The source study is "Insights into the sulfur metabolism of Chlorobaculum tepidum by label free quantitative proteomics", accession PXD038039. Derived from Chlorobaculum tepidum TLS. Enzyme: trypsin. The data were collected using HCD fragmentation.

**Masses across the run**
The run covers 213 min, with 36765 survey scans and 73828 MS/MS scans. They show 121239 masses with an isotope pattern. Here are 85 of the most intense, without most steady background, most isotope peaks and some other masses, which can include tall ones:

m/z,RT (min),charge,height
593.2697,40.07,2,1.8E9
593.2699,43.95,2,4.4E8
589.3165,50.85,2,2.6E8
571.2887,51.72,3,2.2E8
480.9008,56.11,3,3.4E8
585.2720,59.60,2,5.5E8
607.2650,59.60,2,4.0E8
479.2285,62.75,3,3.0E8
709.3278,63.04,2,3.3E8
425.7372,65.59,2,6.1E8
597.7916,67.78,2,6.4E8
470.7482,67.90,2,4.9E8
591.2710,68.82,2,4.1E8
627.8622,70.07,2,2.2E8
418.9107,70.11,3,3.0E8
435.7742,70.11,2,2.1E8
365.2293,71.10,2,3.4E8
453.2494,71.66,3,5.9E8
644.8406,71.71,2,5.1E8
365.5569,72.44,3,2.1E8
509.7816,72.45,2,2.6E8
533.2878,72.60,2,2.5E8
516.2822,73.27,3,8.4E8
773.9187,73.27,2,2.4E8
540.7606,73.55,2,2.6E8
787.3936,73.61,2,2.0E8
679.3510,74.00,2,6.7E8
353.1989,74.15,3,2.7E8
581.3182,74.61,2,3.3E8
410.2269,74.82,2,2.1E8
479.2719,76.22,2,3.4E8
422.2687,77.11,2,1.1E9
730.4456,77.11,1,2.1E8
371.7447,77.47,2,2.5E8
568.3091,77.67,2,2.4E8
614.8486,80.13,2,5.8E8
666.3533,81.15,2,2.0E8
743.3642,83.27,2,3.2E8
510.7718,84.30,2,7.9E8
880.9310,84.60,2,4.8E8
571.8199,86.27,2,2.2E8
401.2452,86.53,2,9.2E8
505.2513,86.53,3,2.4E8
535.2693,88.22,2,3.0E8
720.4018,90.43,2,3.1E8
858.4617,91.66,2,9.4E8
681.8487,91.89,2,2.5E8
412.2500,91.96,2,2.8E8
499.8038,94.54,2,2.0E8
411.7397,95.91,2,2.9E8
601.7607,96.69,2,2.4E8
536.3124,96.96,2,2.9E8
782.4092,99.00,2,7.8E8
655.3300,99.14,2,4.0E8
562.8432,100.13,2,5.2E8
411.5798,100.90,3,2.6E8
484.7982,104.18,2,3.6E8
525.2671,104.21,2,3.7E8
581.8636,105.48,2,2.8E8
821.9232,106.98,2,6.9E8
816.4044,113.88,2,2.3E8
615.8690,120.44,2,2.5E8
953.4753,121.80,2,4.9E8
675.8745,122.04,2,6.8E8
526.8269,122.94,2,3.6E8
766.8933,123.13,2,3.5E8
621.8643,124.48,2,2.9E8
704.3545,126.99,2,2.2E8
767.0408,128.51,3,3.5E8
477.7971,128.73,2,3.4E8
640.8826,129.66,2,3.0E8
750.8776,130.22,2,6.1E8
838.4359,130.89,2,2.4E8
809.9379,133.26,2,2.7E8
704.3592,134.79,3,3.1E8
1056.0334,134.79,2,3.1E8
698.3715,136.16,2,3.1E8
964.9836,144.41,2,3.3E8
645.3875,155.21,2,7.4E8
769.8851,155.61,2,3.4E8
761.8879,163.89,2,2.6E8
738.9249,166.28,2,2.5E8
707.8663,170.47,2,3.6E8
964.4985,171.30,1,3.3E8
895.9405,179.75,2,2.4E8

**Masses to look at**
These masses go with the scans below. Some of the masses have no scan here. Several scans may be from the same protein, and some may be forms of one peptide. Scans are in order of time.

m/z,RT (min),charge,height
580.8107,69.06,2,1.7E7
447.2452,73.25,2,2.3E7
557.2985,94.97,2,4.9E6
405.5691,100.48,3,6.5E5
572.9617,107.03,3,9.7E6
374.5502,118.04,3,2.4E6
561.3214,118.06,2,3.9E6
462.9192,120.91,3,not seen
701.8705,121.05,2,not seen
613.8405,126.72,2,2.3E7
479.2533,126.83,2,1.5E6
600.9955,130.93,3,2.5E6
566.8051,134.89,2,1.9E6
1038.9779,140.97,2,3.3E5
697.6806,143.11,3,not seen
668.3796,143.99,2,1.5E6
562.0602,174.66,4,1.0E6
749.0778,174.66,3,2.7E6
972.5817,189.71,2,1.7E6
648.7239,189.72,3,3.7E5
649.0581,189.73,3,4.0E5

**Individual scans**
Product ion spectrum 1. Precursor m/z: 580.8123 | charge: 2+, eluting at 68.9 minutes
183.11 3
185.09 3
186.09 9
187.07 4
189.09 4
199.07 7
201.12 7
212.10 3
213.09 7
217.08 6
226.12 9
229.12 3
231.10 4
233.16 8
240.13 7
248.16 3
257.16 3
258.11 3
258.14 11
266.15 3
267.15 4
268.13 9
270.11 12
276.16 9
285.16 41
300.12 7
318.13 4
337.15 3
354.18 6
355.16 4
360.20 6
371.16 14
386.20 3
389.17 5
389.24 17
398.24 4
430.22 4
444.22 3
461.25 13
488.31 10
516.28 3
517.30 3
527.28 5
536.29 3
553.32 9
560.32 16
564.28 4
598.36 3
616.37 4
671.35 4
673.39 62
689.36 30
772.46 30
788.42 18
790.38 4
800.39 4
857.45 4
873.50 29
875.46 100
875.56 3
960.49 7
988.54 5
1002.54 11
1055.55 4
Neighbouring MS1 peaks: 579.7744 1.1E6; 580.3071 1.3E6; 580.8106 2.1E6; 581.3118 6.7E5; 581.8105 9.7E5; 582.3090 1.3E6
Interpreted peaks:
- y2 +EK, 276.16
- y3 +L, 389.24
- y4 +V, 488.31
- y5 +Q, 616.37
- y6 +G, 673.39
- y7 +V, 772.46
- y8 +T, 873.50
- y9 +E, 1002.54
- b4, 389.17
- y2-H2O, 258.14
- y5-H2O, 598.36
- y10-H2O²⁺, 536.29
- b3-H2O, 270.11
- b4-H2O, 371.16
- int. SET-H2O, 300.12
- int. SET, 318.13
- int. TVGQ, 386.20
- int. GQVL, 398.24
Best candidate: ASETVGQVLEK
Confidence: 0.99
From: UDP-glucose/GDP-mannose dehydrogenase family protein (CT0227, Q8KFU4)
Another precursor seems to contribute: NGISVEVTGQR (2+, m/z 580.31): b3 285.16, y3 360.20, y4 461.25, y5 560.32, y6 689.36, y7 788.42, y8 875.46, y9 988.54

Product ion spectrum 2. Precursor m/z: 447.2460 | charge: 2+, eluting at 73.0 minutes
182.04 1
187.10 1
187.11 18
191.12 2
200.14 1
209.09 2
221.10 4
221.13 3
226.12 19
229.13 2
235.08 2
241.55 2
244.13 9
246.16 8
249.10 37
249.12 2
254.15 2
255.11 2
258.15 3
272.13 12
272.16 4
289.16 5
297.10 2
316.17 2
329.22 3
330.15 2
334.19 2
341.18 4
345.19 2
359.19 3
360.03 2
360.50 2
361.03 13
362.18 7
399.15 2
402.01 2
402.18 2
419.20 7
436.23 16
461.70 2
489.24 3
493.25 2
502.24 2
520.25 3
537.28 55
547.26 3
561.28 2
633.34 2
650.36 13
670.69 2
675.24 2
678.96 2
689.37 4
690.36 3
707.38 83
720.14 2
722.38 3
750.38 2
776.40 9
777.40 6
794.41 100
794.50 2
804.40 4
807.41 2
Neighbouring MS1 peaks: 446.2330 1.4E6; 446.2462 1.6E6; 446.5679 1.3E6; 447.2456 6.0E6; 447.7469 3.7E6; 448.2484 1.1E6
Interpreted peaks:
- y2 +NR, 289.16
- y3 +F, 436.23
- y4 +T, 537.28
- y5 +L, 650.36
- y6 +G, 707.38
- y7 +S, 794.41
- b2 +VS, 187.11
- b3 +G, 244.13
- y2-NH3, 272.13
- y3-NH3, 419.20
- y4-NH3, 520.25
- y5-NH3, 633.34
- y6-H2O, 689.37
- y6-NH3, 690.36
- y6-H2O²⁺, 345.19
- y7-H2O, 776.40
- y7-NH3, 777.40
- b3-H2O, 226.12
- int. TF-CO, 221.13
- int. TF, 249.12
- int. GLT-H2O, 254.15
- int. SGL, 258.15
- int. GLT, 272.16
- int. SGLT, 359.19
Best candidate: VSGLTFNR
Confidence: 0.99
From: UDP-glucose/GDP-mannose dehydrogenase family protein (CT0227, Q8KFU4)

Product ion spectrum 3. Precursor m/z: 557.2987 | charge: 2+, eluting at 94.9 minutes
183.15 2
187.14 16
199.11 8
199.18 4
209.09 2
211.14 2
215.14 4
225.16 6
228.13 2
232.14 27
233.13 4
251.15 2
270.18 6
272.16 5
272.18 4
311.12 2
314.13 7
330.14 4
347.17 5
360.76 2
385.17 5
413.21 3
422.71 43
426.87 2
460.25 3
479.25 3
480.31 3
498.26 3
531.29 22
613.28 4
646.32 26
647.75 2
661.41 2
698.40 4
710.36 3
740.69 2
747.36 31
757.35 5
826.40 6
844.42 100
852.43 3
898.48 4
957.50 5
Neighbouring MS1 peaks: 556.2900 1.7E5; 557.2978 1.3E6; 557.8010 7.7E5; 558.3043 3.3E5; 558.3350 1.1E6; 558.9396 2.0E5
Interpreted peaks:
- y2 +GR, 232.14
- y3 +D, 347.17
- y4 +I, 460.25
- y5 +A, 531.29
- y6 +D, 646.32
- y7 +T, 747.36
- y8 +P, 844.42
- y8²⁺, 422.71
- y9 +L, 957.50
- y9²⁺, 479.25
- b3 +GVL, 270.18
- y3-NH3, 330.14
- y8-H2O, 826.40
- int. LP-CO, 183.15
- int. PT, 199.11
- int. LP, 211.14
- int. PTD, 314.13
- int. PTDA, 385.17
- int. PTDAI, 498.26
- int. PTDAID, 613.28
Best candidate: GVLPTDAIDGR
Confidence: 0.99
From: UDP-glucose/GDP-mannose dehydrogenase family protein (CT0227, Q8KFU4)

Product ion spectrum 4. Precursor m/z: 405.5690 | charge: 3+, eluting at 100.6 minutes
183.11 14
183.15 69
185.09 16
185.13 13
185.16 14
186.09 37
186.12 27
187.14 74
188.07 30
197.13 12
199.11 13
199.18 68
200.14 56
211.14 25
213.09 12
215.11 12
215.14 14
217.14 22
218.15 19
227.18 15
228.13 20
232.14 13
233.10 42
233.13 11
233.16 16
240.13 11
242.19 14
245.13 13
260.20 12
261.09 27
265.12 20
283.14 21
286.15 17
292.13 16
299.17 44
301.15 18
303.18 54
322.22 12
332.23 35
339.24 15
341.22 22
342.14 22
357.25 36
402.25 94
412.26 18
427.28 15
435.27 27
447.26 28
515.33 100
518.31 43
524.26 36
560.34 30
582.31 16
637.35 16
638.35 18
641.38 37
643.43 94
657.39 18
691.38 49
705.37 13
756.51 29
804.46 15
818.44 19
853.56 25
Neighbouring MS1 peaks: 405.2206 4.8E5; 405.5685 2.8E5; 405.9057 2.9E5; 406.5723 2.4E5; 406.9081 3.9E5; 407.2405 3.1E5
Interpreted peaks:
- y2 +GR, 232.14
- y3 +A, 303.18
- y4 +V, 402.25
- y5 +I, 515.33
- y6 +K, 643.43
- y6²⁺, 322.22
- y7 +I, 756.51
- y8 +P, 853.56
- y8²⁺, 427.28
- b2 +ME, 261.09
- y2-NH3, 215.11
- y3-NH3, 286.15
- a2, 233.10
- int. VAG, 228.13
- int. PIK, 339.24
Best candidate: METPIKIVAGR
Confidence: 0.99
From: Ribose-phosphate pyrophosphokinase (prs, Q8KCQ2)
Another precursor seems to contribute: LINAIMLDGKK (3+, m/z 405.91): b2 227.18, y3 332.23, b3 341.22, b4 412.26, y4 447.26, y5 560.34, y6 691.38, y7 804.46

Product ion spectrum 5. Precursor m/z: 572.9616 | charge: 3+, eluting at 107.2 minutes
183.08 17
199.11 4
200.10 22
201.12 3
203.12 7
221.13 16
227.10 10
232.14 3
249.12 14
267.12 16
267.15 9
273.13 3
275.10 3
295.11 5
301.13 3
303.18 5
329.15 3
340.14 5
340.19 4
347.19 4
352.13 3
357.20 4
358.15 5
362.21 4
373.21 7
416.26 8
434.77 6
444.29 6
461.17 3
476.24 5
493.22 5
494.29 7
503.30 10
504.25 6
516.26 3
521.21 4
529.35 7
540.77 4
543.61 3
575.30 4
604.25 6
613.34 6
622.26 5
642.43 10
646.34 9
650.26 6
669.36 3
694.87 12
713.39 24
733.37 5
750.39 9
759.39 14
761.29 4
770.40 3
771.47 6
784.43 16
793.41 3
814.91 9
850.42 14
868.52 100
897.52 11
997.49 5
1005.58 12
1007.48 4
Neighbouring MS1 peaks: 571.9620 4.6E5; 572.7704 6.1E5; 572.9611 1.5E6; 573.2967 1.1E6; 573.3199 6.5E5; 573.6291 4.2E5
Interpreted peaks:
- y2 +GR, 232.14
- y3 +A, 303.18
- y4 +L, 416.26
- y5 +I, 529.35
- y6 +I, 642.43
- y7 +E, 771.47
- y8 +P, 868.52
- y8²⁺, 434.77
- y9 +H, 1005.58
- y9²⁺, 503.30
- y11²⁺ +GY, 613.34
- y12²⁺ +Y, 694.87
- y13²⁺ +E, 759.39
- b2 +AQ, 200.10
- b3 +E, 329.15
- y9-H2O²⁺, 494.29
- y13-H2O²⁺, 750.39
- y14-NH3²⁺, 814.91
- b2-NH3, 183.08
- int. PE-CO, 199.11
- int. PE, 227.10
- int. YH-CO, 273.13
- int. YH, 301.13
- int. PEI, 340.19
- int. GYH, 358.15
- int. YGYH, 521.21
Best candidate: AQEYGYHPEIILAGR
Confidence: 0.99
From: UDP-glucose/GDP-mannose dehydrogenase family protein (CT0227, Q8KFU4)
Another precursor seems to contribute: M(ox)FGFAVEAEK (2+, m/z 572.77): b2 295.11, y3 347.19, b3 352.13, y4 476.24, y5 575.30, y6 646.34, y7 793.41

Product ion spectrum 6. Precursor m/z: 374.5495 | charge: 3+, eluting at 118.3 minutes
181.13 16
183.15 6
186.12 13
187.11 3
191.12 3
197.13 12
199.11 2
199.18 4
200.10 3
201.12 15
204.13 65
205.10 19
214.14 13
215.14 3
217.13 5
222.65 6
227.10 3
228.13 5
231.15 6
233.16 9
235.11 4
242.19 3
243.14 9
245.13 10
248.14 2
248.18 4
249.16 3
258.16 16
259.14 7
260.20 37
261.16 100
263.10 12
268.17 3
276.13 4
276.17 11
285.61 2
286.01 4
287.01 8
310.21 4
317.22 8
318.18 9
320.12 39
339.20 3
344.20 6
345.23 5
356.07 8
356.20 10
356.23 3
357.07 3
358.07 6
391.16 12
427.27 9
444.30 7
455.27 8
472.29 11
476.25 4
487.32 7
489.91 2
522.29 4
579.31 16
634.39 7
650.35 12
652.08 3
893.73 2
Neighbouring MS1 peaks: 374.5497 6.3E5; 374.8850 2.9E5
Interpreted peaks:
- y2 +IK, 260.20
- y4 +FD, 522.29
- y5 +G, 579.31
- y6 +A, 650.35
- b2 +KF, 276.17
- b4 +PV, 472.29
- y2-H2O, 242.19
- b2-H2O, 258.16
- b2-NH3, 259.14
- b3-NH3, 356.20
- b4-NH3, 455.27
- b4-NH3²⁺, 228.13
- a2, 248.18
- a3, 345.23
- a4, 444.30
- int. PVA, 268.17
- int. AGF, 276.13
- int. GFD, 320.12
- int. FPV, 344.20
- int. AGFD, 391.16
Best candidate: KFPVAGFDIK
Confidence: 0.99
From: UDP-glucose/GDP-mannose dehydrogenase family protein (CT0227, Q8KFU4)

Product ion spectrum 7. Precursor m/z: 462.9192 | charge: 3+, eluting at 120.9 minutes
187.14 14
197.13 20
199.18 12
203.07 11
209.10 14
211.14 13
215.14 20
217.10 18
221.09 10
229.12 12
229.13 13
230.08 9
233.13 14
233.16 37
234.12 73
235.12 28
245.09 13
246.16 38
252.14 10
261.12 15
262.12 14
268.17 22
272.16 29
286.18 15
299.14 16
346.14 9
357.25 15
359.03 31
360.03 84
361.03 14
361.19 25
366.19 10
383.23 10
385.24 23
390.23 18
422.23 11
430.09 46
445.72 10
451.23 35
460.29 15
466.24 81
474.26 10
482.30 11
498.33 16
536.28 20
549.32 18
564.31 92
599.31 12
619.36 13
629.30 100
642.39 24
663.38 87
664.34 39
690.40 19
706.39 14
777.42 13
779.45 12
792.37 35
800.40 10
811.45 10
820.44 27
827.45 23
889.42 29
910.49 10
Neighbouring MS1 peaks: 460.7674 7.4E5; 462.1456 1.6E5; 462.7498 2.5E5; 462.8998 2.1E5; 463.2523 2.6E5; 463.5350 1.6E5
Interpreted peaks:
- y2 +AR, 246.16
- y4 +GY, 466.24
- y5 +Y, 629.30
- y6 +Y, 792.37
- y7 +P, 889.42
- b2 +IT, 215.14
- b3 +A, 286.18
- b4 +V, 385.24
- b5 +L, 498.33
- y2-NH3, 229.13
- b2-H2O, 197.13
- b3-H2O, 268.17
- a2, 187.14
- a4, 357.25
- int. TAV, 272.16
Best candidate: ITAVLPYYGYAR
Confidence: 0.99
From: Ribose-phosphate pyrophosphokinase (prs, Q8KCQ2)
Another precursor seems to contribute: NFVLFER (2+, m/z 462.75): b2 262.12, b3 361.19, y3 451.23, y4 564.31, y5 663.38

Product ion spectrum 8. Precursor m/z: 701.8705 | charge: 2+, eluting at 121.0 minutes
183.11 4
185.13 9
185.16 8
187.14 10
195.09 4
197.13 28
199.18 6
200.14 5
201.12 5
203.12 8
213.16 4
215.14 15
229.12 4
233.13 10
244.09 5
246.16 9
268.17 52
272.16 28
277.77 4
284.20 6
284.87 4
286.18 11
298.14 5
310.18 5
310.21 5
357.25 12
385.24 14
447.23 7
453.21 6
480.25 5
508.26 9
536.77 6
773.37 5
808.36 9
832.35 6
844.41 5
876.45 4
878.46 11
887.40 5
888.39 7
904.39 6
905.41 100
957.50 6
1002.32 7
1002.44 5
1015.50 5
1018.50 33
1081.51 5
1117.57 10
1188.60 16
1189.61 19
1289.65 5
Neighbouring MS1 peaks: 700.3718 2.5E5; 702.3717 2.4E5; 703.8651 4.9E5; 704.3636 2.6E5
Interpreted peaks:
- y2 +AR, 246.16
- y7, 905.41
- y7²⁺, 453.21
- y8 +L, 1018.50
- y9 +V, 1117.57
- y10 +A, 1188.60
- y11 +T, 1289.65
- b2 +IT, 215.14
- b3 +A, 286.18
- b4 +V, 385.24
- y7-NH3, 888.39
- b2-H2O, 197.13
- b3-H2O, 268.17
- a2, 187.14
- a4, 357.25
- int. VL-CO, 185.16
- int. VL, 213.16
- int. TAV, 272.16
- int. AVL, 284.20
- y10 isotope, 1189.61
Best candidate: ITAVLP(ox)YYGYAR
Confidence: 0.40
From: Ribose-phosphate pyrophosphokinase (prs, Q8KCQ2), if the peptide is right

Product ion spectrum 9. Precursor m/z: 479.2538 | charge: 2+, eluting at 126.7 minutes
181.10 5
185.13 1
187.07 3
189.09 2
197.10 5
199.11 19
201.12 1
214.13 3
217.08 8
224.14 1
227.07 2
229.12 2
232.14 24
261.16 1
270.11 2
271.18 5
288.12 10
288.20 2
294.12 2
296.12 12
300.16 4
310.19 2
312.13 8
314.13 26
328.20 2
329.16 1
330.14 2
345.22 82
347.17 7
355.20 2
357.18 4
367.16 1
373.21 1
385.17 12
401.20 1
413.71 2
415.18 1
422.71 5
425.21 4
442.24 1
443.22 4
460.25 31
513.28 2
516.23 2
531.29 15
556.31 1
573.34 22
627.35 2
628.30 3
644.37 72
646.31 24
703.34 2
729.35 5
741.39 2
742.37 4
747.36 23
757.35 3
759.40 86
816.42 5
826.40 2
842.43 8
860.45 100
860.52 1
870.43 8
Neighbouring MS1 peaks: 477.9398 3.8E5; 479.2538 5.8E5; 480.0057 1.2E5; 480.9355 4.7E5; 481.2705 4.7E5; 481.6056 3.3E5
Interpreted peaks:
- y2 +RL, 288.20
- y3 +G, 345.22
- y4 +D, 460.25
- y5 +I, 573.34
- y6 +A, 644.37
- y7 +D, 759.40
- y8 +T, 860.45
- b2 +PT, 199.11
- b3 +D, 314.13
- b4 +A, 385.17
- b8, 826.40
- b8²⁺, 413.71
- y2-NH3, 271.18
- y3-NH3, 328.20
- y4-H2O, 442.24
- y4-NH3, 443.22
- y5-NH3, 556.31
- y6-NH3, 627.35
- y7-H2O, 741.39
- y7-NH3, 742.37
- y8-H2O, 842.43
- b2-H2O, 181.10
- b3-H2O, 296.12
- b4-H2O, 367.16
- a4, 357.18
- int. AI, 185.13
- int. DA, 187.07
- int. TD-CO, 189.09
- int. ID-CO, 201.12
- int. GR, 214.13
- int. TD, 217.08
- int. ID, 229.12
- int. TDA-H2O, 270.11
- int. TDA, 288.12
- int. DAI, 300.16
- int. DGR, 329.16
- int. TDAI, 401.20
- int. DAID, 415.18
Best candidate: PTDAIDGRL
Confidence: 0.99
From: UDP-glucose/GDP-mannose dehydrogenase family protein (CT0227, Q8KFU4)

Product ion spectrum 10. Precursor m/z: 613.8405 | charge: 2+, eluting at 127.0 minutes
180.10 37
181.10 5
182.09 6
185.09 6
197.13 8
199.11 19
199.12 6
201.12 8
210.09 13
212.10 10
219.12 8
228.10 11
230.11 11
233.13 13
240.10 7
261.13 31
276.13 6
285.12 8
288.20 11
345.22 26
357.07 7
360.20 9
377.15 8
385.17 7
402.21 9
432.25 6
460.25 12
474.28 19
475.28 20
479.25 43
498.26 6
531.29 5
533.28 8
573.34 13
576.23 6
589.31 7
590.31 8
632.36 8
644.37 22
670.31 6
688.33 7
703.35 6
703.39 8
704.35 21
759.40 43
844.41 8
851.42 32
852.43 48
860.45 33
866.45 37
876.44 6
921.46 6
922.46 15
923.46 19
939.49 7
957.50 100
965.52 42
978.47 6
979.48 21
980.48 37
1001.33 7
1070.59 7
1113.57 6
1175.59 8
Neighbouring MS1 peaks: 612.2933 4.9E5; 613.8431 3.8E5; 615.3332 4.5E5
Compared with scan 3, the neutral mass is about 113.08 Da heavier. Moved by the same mass: that scan's y2 to 345.22 (y3 here), y3 to 460.25 (y4 here), y4 to 573.34 (y5 here), y5 to 644.37 (y6 here), y6 to 759.40 (y7 here).
Interpreted peaks:
- y2 +RL, 288.20
- y3 +G, 345.22
- y4 +D, 460.25
- y5 +I, 573.34
- y6 +A, 644.37
- y7 +D, 759.40
- y8 +T, 860.45
- y9 +P, 957.50
- y9²⁺, 479.25
- y10 +L, 1070.59
- b10-H2O, 921.46
- int. PTDA, 385.17
- int. PTDAI, 498.26
Best candidate: GVLPTDAIDGRL
Confidence: 0.99
From: UDP-glucose/GDP-mannose dehydrogenase family protein (CT0227, Q8KFU4)
Another precursor seems to contribute: IM(ox)VYAVNPFR (2+, m/z 613.32): b2 261.13, b3 360.20, y5 632.36, y6 703.39, y7 866.45, y8 965.52

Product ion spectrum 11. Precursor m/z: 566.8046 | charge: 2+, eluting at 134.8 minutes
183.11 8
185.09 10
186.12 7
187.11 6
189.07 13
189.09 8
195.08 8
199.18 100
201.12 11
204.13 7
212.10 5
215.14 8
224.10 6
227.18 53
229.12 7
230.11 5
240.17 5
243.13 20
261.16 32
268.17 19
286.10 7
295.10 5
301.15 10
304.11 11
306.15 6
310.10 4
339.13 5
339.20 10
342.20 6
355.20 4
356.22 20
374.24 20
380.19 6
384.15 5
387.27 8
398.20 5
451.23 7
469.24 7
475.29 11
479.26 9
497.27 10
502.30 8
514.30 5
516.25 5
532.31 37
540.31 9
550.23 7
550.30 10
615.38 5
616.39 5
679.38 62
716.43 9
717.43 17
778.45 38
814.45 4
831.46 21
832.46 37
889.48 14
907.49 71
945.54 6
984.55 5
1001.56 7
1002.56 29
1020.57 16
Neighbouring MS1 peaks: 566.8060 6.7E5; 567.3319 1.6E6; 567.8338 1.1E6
Interpreted peaks:
- y3 +VLR, 387.27
- y4 +D, 502.30
- y5 +L, 615.38
- y6 +T, 716.43
- y7 +D, 831.46
- y9 +GI, 1001.56
- b2 +MG, 189.07
Best candidate: MGIDTLDVLR
Confidence: 0.90
From: UDP-glucose/GDP-mannose dehydrogenase family protein (CT0227, Q8KFU4)
Another precursor seems to contribute: ILEVFGTLGGK (2+, m/z 567.33): y2 204.13, b2 227.18, y3 261.16, b3 356.22, y4 374.24, y5 475.29, y6 532.31, y7 679.38, y8 778.45, y9 907.49, y10 1020.57

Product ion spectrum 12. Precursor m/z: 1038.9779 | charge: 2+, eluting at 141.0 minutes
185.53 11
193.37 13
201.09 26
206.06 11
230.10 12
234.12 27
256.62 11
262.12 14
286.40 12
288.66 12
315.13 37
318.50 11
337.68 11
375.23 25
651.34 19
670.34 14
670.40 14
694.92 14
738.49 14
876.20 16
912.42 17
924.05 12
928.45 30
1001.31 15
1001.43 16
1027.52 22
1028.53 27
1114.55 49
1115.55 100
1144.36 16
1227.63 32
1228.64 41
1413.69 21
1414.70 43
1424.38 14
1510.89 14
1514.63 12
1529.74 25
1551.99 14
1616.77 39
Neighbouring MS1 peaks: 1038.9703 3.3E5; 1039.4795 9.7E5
Interpreted peaks:
- y3 +SIR, 375.23
- y5 +FE, 651.34
- y7 +NY, 928.45
- y8 +V, 1027.52
- y9 +S, 1114.55
- y10 +I, 1227.63
- y12 +GE, 1413.69
- b2 +AE, 201.09
- b3 +N, 315.13
- y11-NH3²⁺, 670.34
- y8 isotope, 1028.53
- y10 isotope, 1228.64
Best candidate: AENFSDGEISVNYFESIR
Confidence: 0.99
From: Ribose-phosphate pyrophosphokinase (prs, Q8KCQ2)

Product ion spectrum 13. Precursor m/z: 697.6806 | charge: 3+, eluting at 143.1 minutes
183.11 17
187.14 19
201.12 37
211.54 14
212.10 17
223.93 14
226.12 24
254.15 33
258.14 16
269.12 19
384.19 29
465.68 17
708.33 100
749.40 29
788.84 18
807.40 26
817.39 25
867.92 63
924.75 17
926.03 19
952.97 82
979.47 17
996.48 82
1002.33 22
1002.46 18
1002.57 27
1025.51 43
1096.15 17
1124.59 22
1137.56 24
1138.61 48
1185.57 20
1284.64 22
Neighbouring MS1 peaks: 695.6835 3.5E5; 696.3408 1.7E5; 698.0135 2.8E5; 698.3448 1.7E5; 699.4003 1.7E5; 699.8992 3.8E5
Interpreted peaks:
- y6, 708.33
- y7 +V, 807.40
- y13²⁺, 817.39
- y14²⁺ +T, 867.92
- y16²⁺ +GL, 952.97
- y17²⁺ +S, 996.48
- b10, 1137.56
- b11 +F, 1284.64
- y3-NH3, 384.19
- b3-H2O, 226.12
- int. SGL, 258.14
Best candidate: VSGLTFNRDFFVGYSPER
Confidence: 0.90
From: UDP-glucose/GDP-mannose dehydrogenase family protein (CT0227, Q8KFU4)

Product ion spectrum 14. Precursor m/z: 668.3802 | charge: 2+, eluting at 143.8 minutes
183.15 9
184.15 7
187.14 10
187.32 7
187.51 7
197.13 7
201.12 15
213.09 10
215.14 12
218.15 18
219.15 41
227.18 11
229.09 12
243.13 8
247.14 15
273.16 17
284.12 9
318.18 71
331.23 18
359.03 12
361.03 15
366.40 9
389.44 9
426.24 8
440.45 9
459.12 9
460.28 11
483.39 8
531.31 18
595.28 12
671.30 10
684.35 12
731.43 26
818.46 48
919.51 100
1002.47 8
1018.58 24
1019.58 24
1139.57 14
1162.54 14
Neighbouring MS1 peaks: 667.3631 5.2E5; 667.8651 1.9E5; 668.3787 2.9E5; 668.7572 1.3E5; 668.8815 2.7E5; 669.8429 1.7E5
Interpreted peaks:
- y2 +AK, 218.15
- y3 +I, 331.23
- y4 +E, 460.28
- y5 +A, 531.31
- y7 +SI, 731.43
- y8 +S, 818.46
- y9 +T, 919.51
- y10 +V, 1018.58
- b3 +GLF, 318.18
- y2-NH3, 201.12
- int. EI-CO, 215.14
- int. FV-CO, 219.15
- int. EI, 243.13
- int. FV, 247.14
- y10 isotope, 1019.58
Best candidate: GLFVTSSIAEIAK
Confidence: 0.99
From: UDP-glucose/GDP-mannose dehydrogenase family protein (CT0227, Q8KFU4)

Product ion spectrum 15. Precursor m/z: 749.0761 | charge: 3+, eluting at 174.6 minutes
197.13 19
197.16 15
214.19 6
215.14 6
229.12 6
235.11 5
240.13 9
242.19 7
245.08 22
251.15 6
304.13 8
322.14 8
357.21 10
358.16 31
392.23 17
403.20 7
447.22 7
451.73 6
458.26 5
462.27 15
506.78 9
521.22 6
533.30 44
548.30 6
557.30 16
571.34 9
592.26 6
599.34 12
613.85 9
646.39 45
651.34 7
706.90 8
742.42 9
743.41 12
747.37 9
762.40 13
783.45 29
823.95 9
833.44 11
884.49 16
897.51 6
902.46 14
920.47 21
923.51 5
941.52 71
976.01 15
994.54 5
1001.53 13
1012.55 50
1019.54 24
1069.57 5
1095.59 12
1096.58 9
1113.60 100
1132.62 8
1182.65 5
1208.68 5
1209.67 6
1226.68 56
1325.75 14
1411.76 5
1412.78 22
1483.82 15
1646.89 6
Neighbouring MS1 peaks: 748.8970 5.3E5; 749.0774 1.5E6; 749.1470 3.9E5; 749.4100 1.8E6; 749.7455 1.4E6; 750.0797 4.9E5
Interpreted peaks:
- y4, 462.27
- y5 +A, 533.30
- y6 +L, 646.39
- y7 +H, 783.45
- y7²⁺, 392.23
- y8 +T, 884.49
- y9 +G, 941.52
- y10 +A, 1012.55
- y10²⁺, 506.78
- y11 +T, 1113.60
- y11²⁺, 557.30
- y12 +I, 1226.68
- y12²⁺, 613.85
- y13 +V, 1325.75
- y14 +S, 1412.78
- y14²⁺, 706.90
- y15 +A, 1483.82
- y15²⁺, 742.42
- y16 +Y, 1646.89
- y16²⁺, 823.95
- b2 +KI, 242.19
- b3 +D, 357.21
- b5 +EL, 599.34
- b6 +Y, 762.40
- b7 +A, 833.44
- b8 +S, 920.47
- b9 +V, 1019.54
- b10 +I, 1132.62
- y9-H2O, 923.51
- y10-H2O, 994.54
- y11-H2O, 1095.59
- y11-NH3, 1096.58
- y11-H2O²⁺, 548.30
- y12-H2O, 1208.68
- b8-H2O, 902.46
- b8-H2O²⁺, 451.73
- b9-H2O, 1001.53
- a2, 214.19
- a5, 571.34
- prec-NH3³⁺, 743.41
- int. IT-H2O, 197.13
- int. IT, 215.14
- int. ID, 229.12
- int. YA, 235.11
- int. DE, 245.08
- int. HL, 251.15
- int. YAS-H2O, 304.13
- int. YAS, 322.14
- int. IDE, 358.16
- int. DELY, 521.22
- y12-H2O isotope, 1209.67
Best candidate: KIDELYASVITAGTHLASSIR
Confidence: 0.99
From: UDP-glucose/GDP-mannose dehydrogenase family protein (CT0227, Q8KFU4)

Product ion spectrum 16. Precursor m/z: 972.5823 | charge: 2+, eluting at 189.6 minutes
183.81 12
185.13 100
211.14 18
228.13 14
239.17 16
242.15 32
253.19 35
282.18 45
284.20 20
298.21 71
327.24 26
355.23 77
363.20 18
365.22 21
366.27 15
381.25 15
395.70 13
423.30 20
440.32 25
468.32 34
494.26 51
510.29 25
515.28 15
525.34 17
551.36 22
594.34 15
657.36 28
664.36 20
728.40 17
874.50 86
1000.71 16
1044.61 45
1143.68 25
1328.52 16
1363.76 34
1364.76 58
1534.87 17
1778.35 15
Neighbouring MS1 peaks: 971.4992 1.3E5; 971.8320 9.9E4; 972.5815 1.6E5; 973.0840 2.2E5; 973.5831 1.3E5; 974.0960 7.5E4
Interpreted peaks:
- y3 +FAK, 365.22
- y4 +E, 494.26
- y6 +AV, 664.36
- y8 +PL, 874.50
- y10 +GL, 1044.61
- y11 +V, 1143.68
- y13 +GY, 1363.76
- b2 +IA, 185.13
- b3 +L, 298.21
- b5 +IG, 468.32
- a5, 440.32
- int. LP, 211.14
- int. GLG, 228.13
- int. PLA, 282.18
- int. LIG, 284.20
- int. ALIG, 355.23
- int. GLPL, 381.25
- int. PLAVE, 510.29
- int. PLAVEF, 657.36
Best candidate: IALIGLGYVGLPLAVEFAK
Confidence: 0.99
From: UDP-glucose/GDP-mannose dehydrogenase family protein (CT0227, Q8KFU4)

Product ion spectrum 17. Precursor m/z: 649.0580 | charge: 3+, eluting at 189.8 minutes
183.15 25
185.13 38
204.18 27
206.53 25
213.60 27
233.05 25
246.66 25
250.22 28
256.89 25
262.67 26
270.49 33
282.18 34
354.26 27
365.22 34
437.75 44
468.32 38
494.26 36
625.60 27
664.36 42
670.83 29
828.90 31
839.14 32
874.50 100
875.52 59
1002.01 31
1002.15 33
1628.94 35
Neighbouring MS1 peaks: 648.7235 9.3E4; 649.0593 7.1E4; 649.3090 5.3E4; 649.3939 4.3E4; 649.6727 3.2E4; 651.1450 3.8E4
Interpreted peaks:
- y3 +FAK, 365.22
- y4 +E, 494.26
- y6 +AV, 664.36
- y8 +PL, 874.50
- y8²⁺, 437.75
- b2 +IA, 185.13
- b5 +LIG, 468.32
- y16-H2O, 1628.94
- int. PLA, 282.18
Best candidate: IALIGLGYVGLPLAVEFAK with an M+1 precursor
Confidence: 0.90
From: UDP-glucose/GDP-mannose dehydrogenase family protein (CT0227, Q8KFU4)

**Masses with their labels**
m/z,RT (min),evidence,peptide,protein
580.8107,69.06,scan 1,ASETVGQVLEK,UDP-glucose/GDP-mannose dehydrogenase family protein (Q8KFU4)
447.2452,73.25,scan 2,VSGLTFNR,UDP-glucose/GDP-mannose dehydrogenase family protein (Q8KFU4)
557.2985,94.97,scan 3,GVLPTDAIDGR,UDP-glucose/GDP-mannose dehydrogenase family protein (Q8KFU4)
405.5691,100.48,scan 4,METPIKIVAGR,prs
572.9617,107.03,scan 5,AQEYGYHPEIILAGR,UDP-glucose/GDP-mannose dehydrogenase family protein (Q8KFU4)
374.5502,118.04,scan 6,KFPVAGFDIK,UDP-glucose/GDP-mannose dehydrogenase family protein (Q8KFU4)
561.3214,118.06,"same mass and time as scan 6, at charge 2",KFPVAGFDIK,UDP-glucose/GDP-mannose dehydrogenase family protein (Q8KFU4)
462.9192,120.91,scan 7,ITAVLPYYGYAR,prs
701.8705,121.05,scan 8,ITAVLP(ox)YYGYAR (only a guess),"prs, if the peptide is right"
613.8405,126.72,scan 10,GVLPTDAIDGRL,UDP-glucose/GDP-mannose dehydrogenase family protein (Q8KFU4)
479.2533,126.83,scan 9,PTDAIDGRL,UDP-glucose/GDP-mannose dehydrogenase family protein (Q8KFU4)
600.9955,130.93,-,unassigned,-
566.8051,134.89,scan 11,MGIDTLDVLR,UDP-glucose/GDP-mannose dehydrogenase family protein (Q8KFU4)
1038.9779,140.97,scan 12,AENFSDGEISVNYFESIR,prs
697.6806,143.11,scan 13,VSGLTFNRDFFVGYSPER,UDP-glucose/GDP-mannose dehydrogenase family protein (Q8KFU4)
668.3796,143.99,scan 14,GLFVTSSIAEIAK,UDP-glucose/GDP-mannose dehydrogenase family protein (Q8KFU4)
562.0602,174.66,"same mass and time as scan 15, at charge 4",KIDELYASVITAGTHLASSIR,UDP-glucose/GDP-mannose dehydrogenase family protein (Q8KFU4)
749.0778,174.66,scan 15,KIDELYASVITAGTHLASSIR,UDP-glucose/GDP-mannose dehydrogenase family protein (Q8KFU4)
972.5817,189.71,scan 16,IALIGLGYVGLPLAVEFAK,UDP-glucose/GDP-mannose dehydrogenase family protein (Q8KFU4)
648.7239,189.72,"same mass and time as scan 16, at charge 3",IALIGLGYVGLPLAVEFAK,UDP-glucose/GDP-mannose dehydrogenase family protein (Q8KFU4)
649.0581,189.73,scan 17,IALIGLGYVGLPLAVEFAK with an M+1 precursor,UDP-glucose/GDP-mannose dehydrogenase family protein (Q8KFU4)

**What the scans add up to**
- Scans 1, 2, 3, 5, 6, 9, 10, 11, 13, 14, 15, 16 and 17: 12 peptides of UDP-glucose/GDP-mannose dehydrogenase family protein (CT0227, Q8KFU4). These scans cover residues 6-34, 73-85, 111-121, 147-164, 191-211, 241-250, 282-296 and 421-432 of its 432 residues.
- Scans 4, 7 and 12: 3 peptides of Ribose-phosphate pyrophosphokinase (prs, Q8KCQ2). These scans cover residues 1-11, 33-50 and 85-96 of its 323 residues. Scan 8 may belong here too.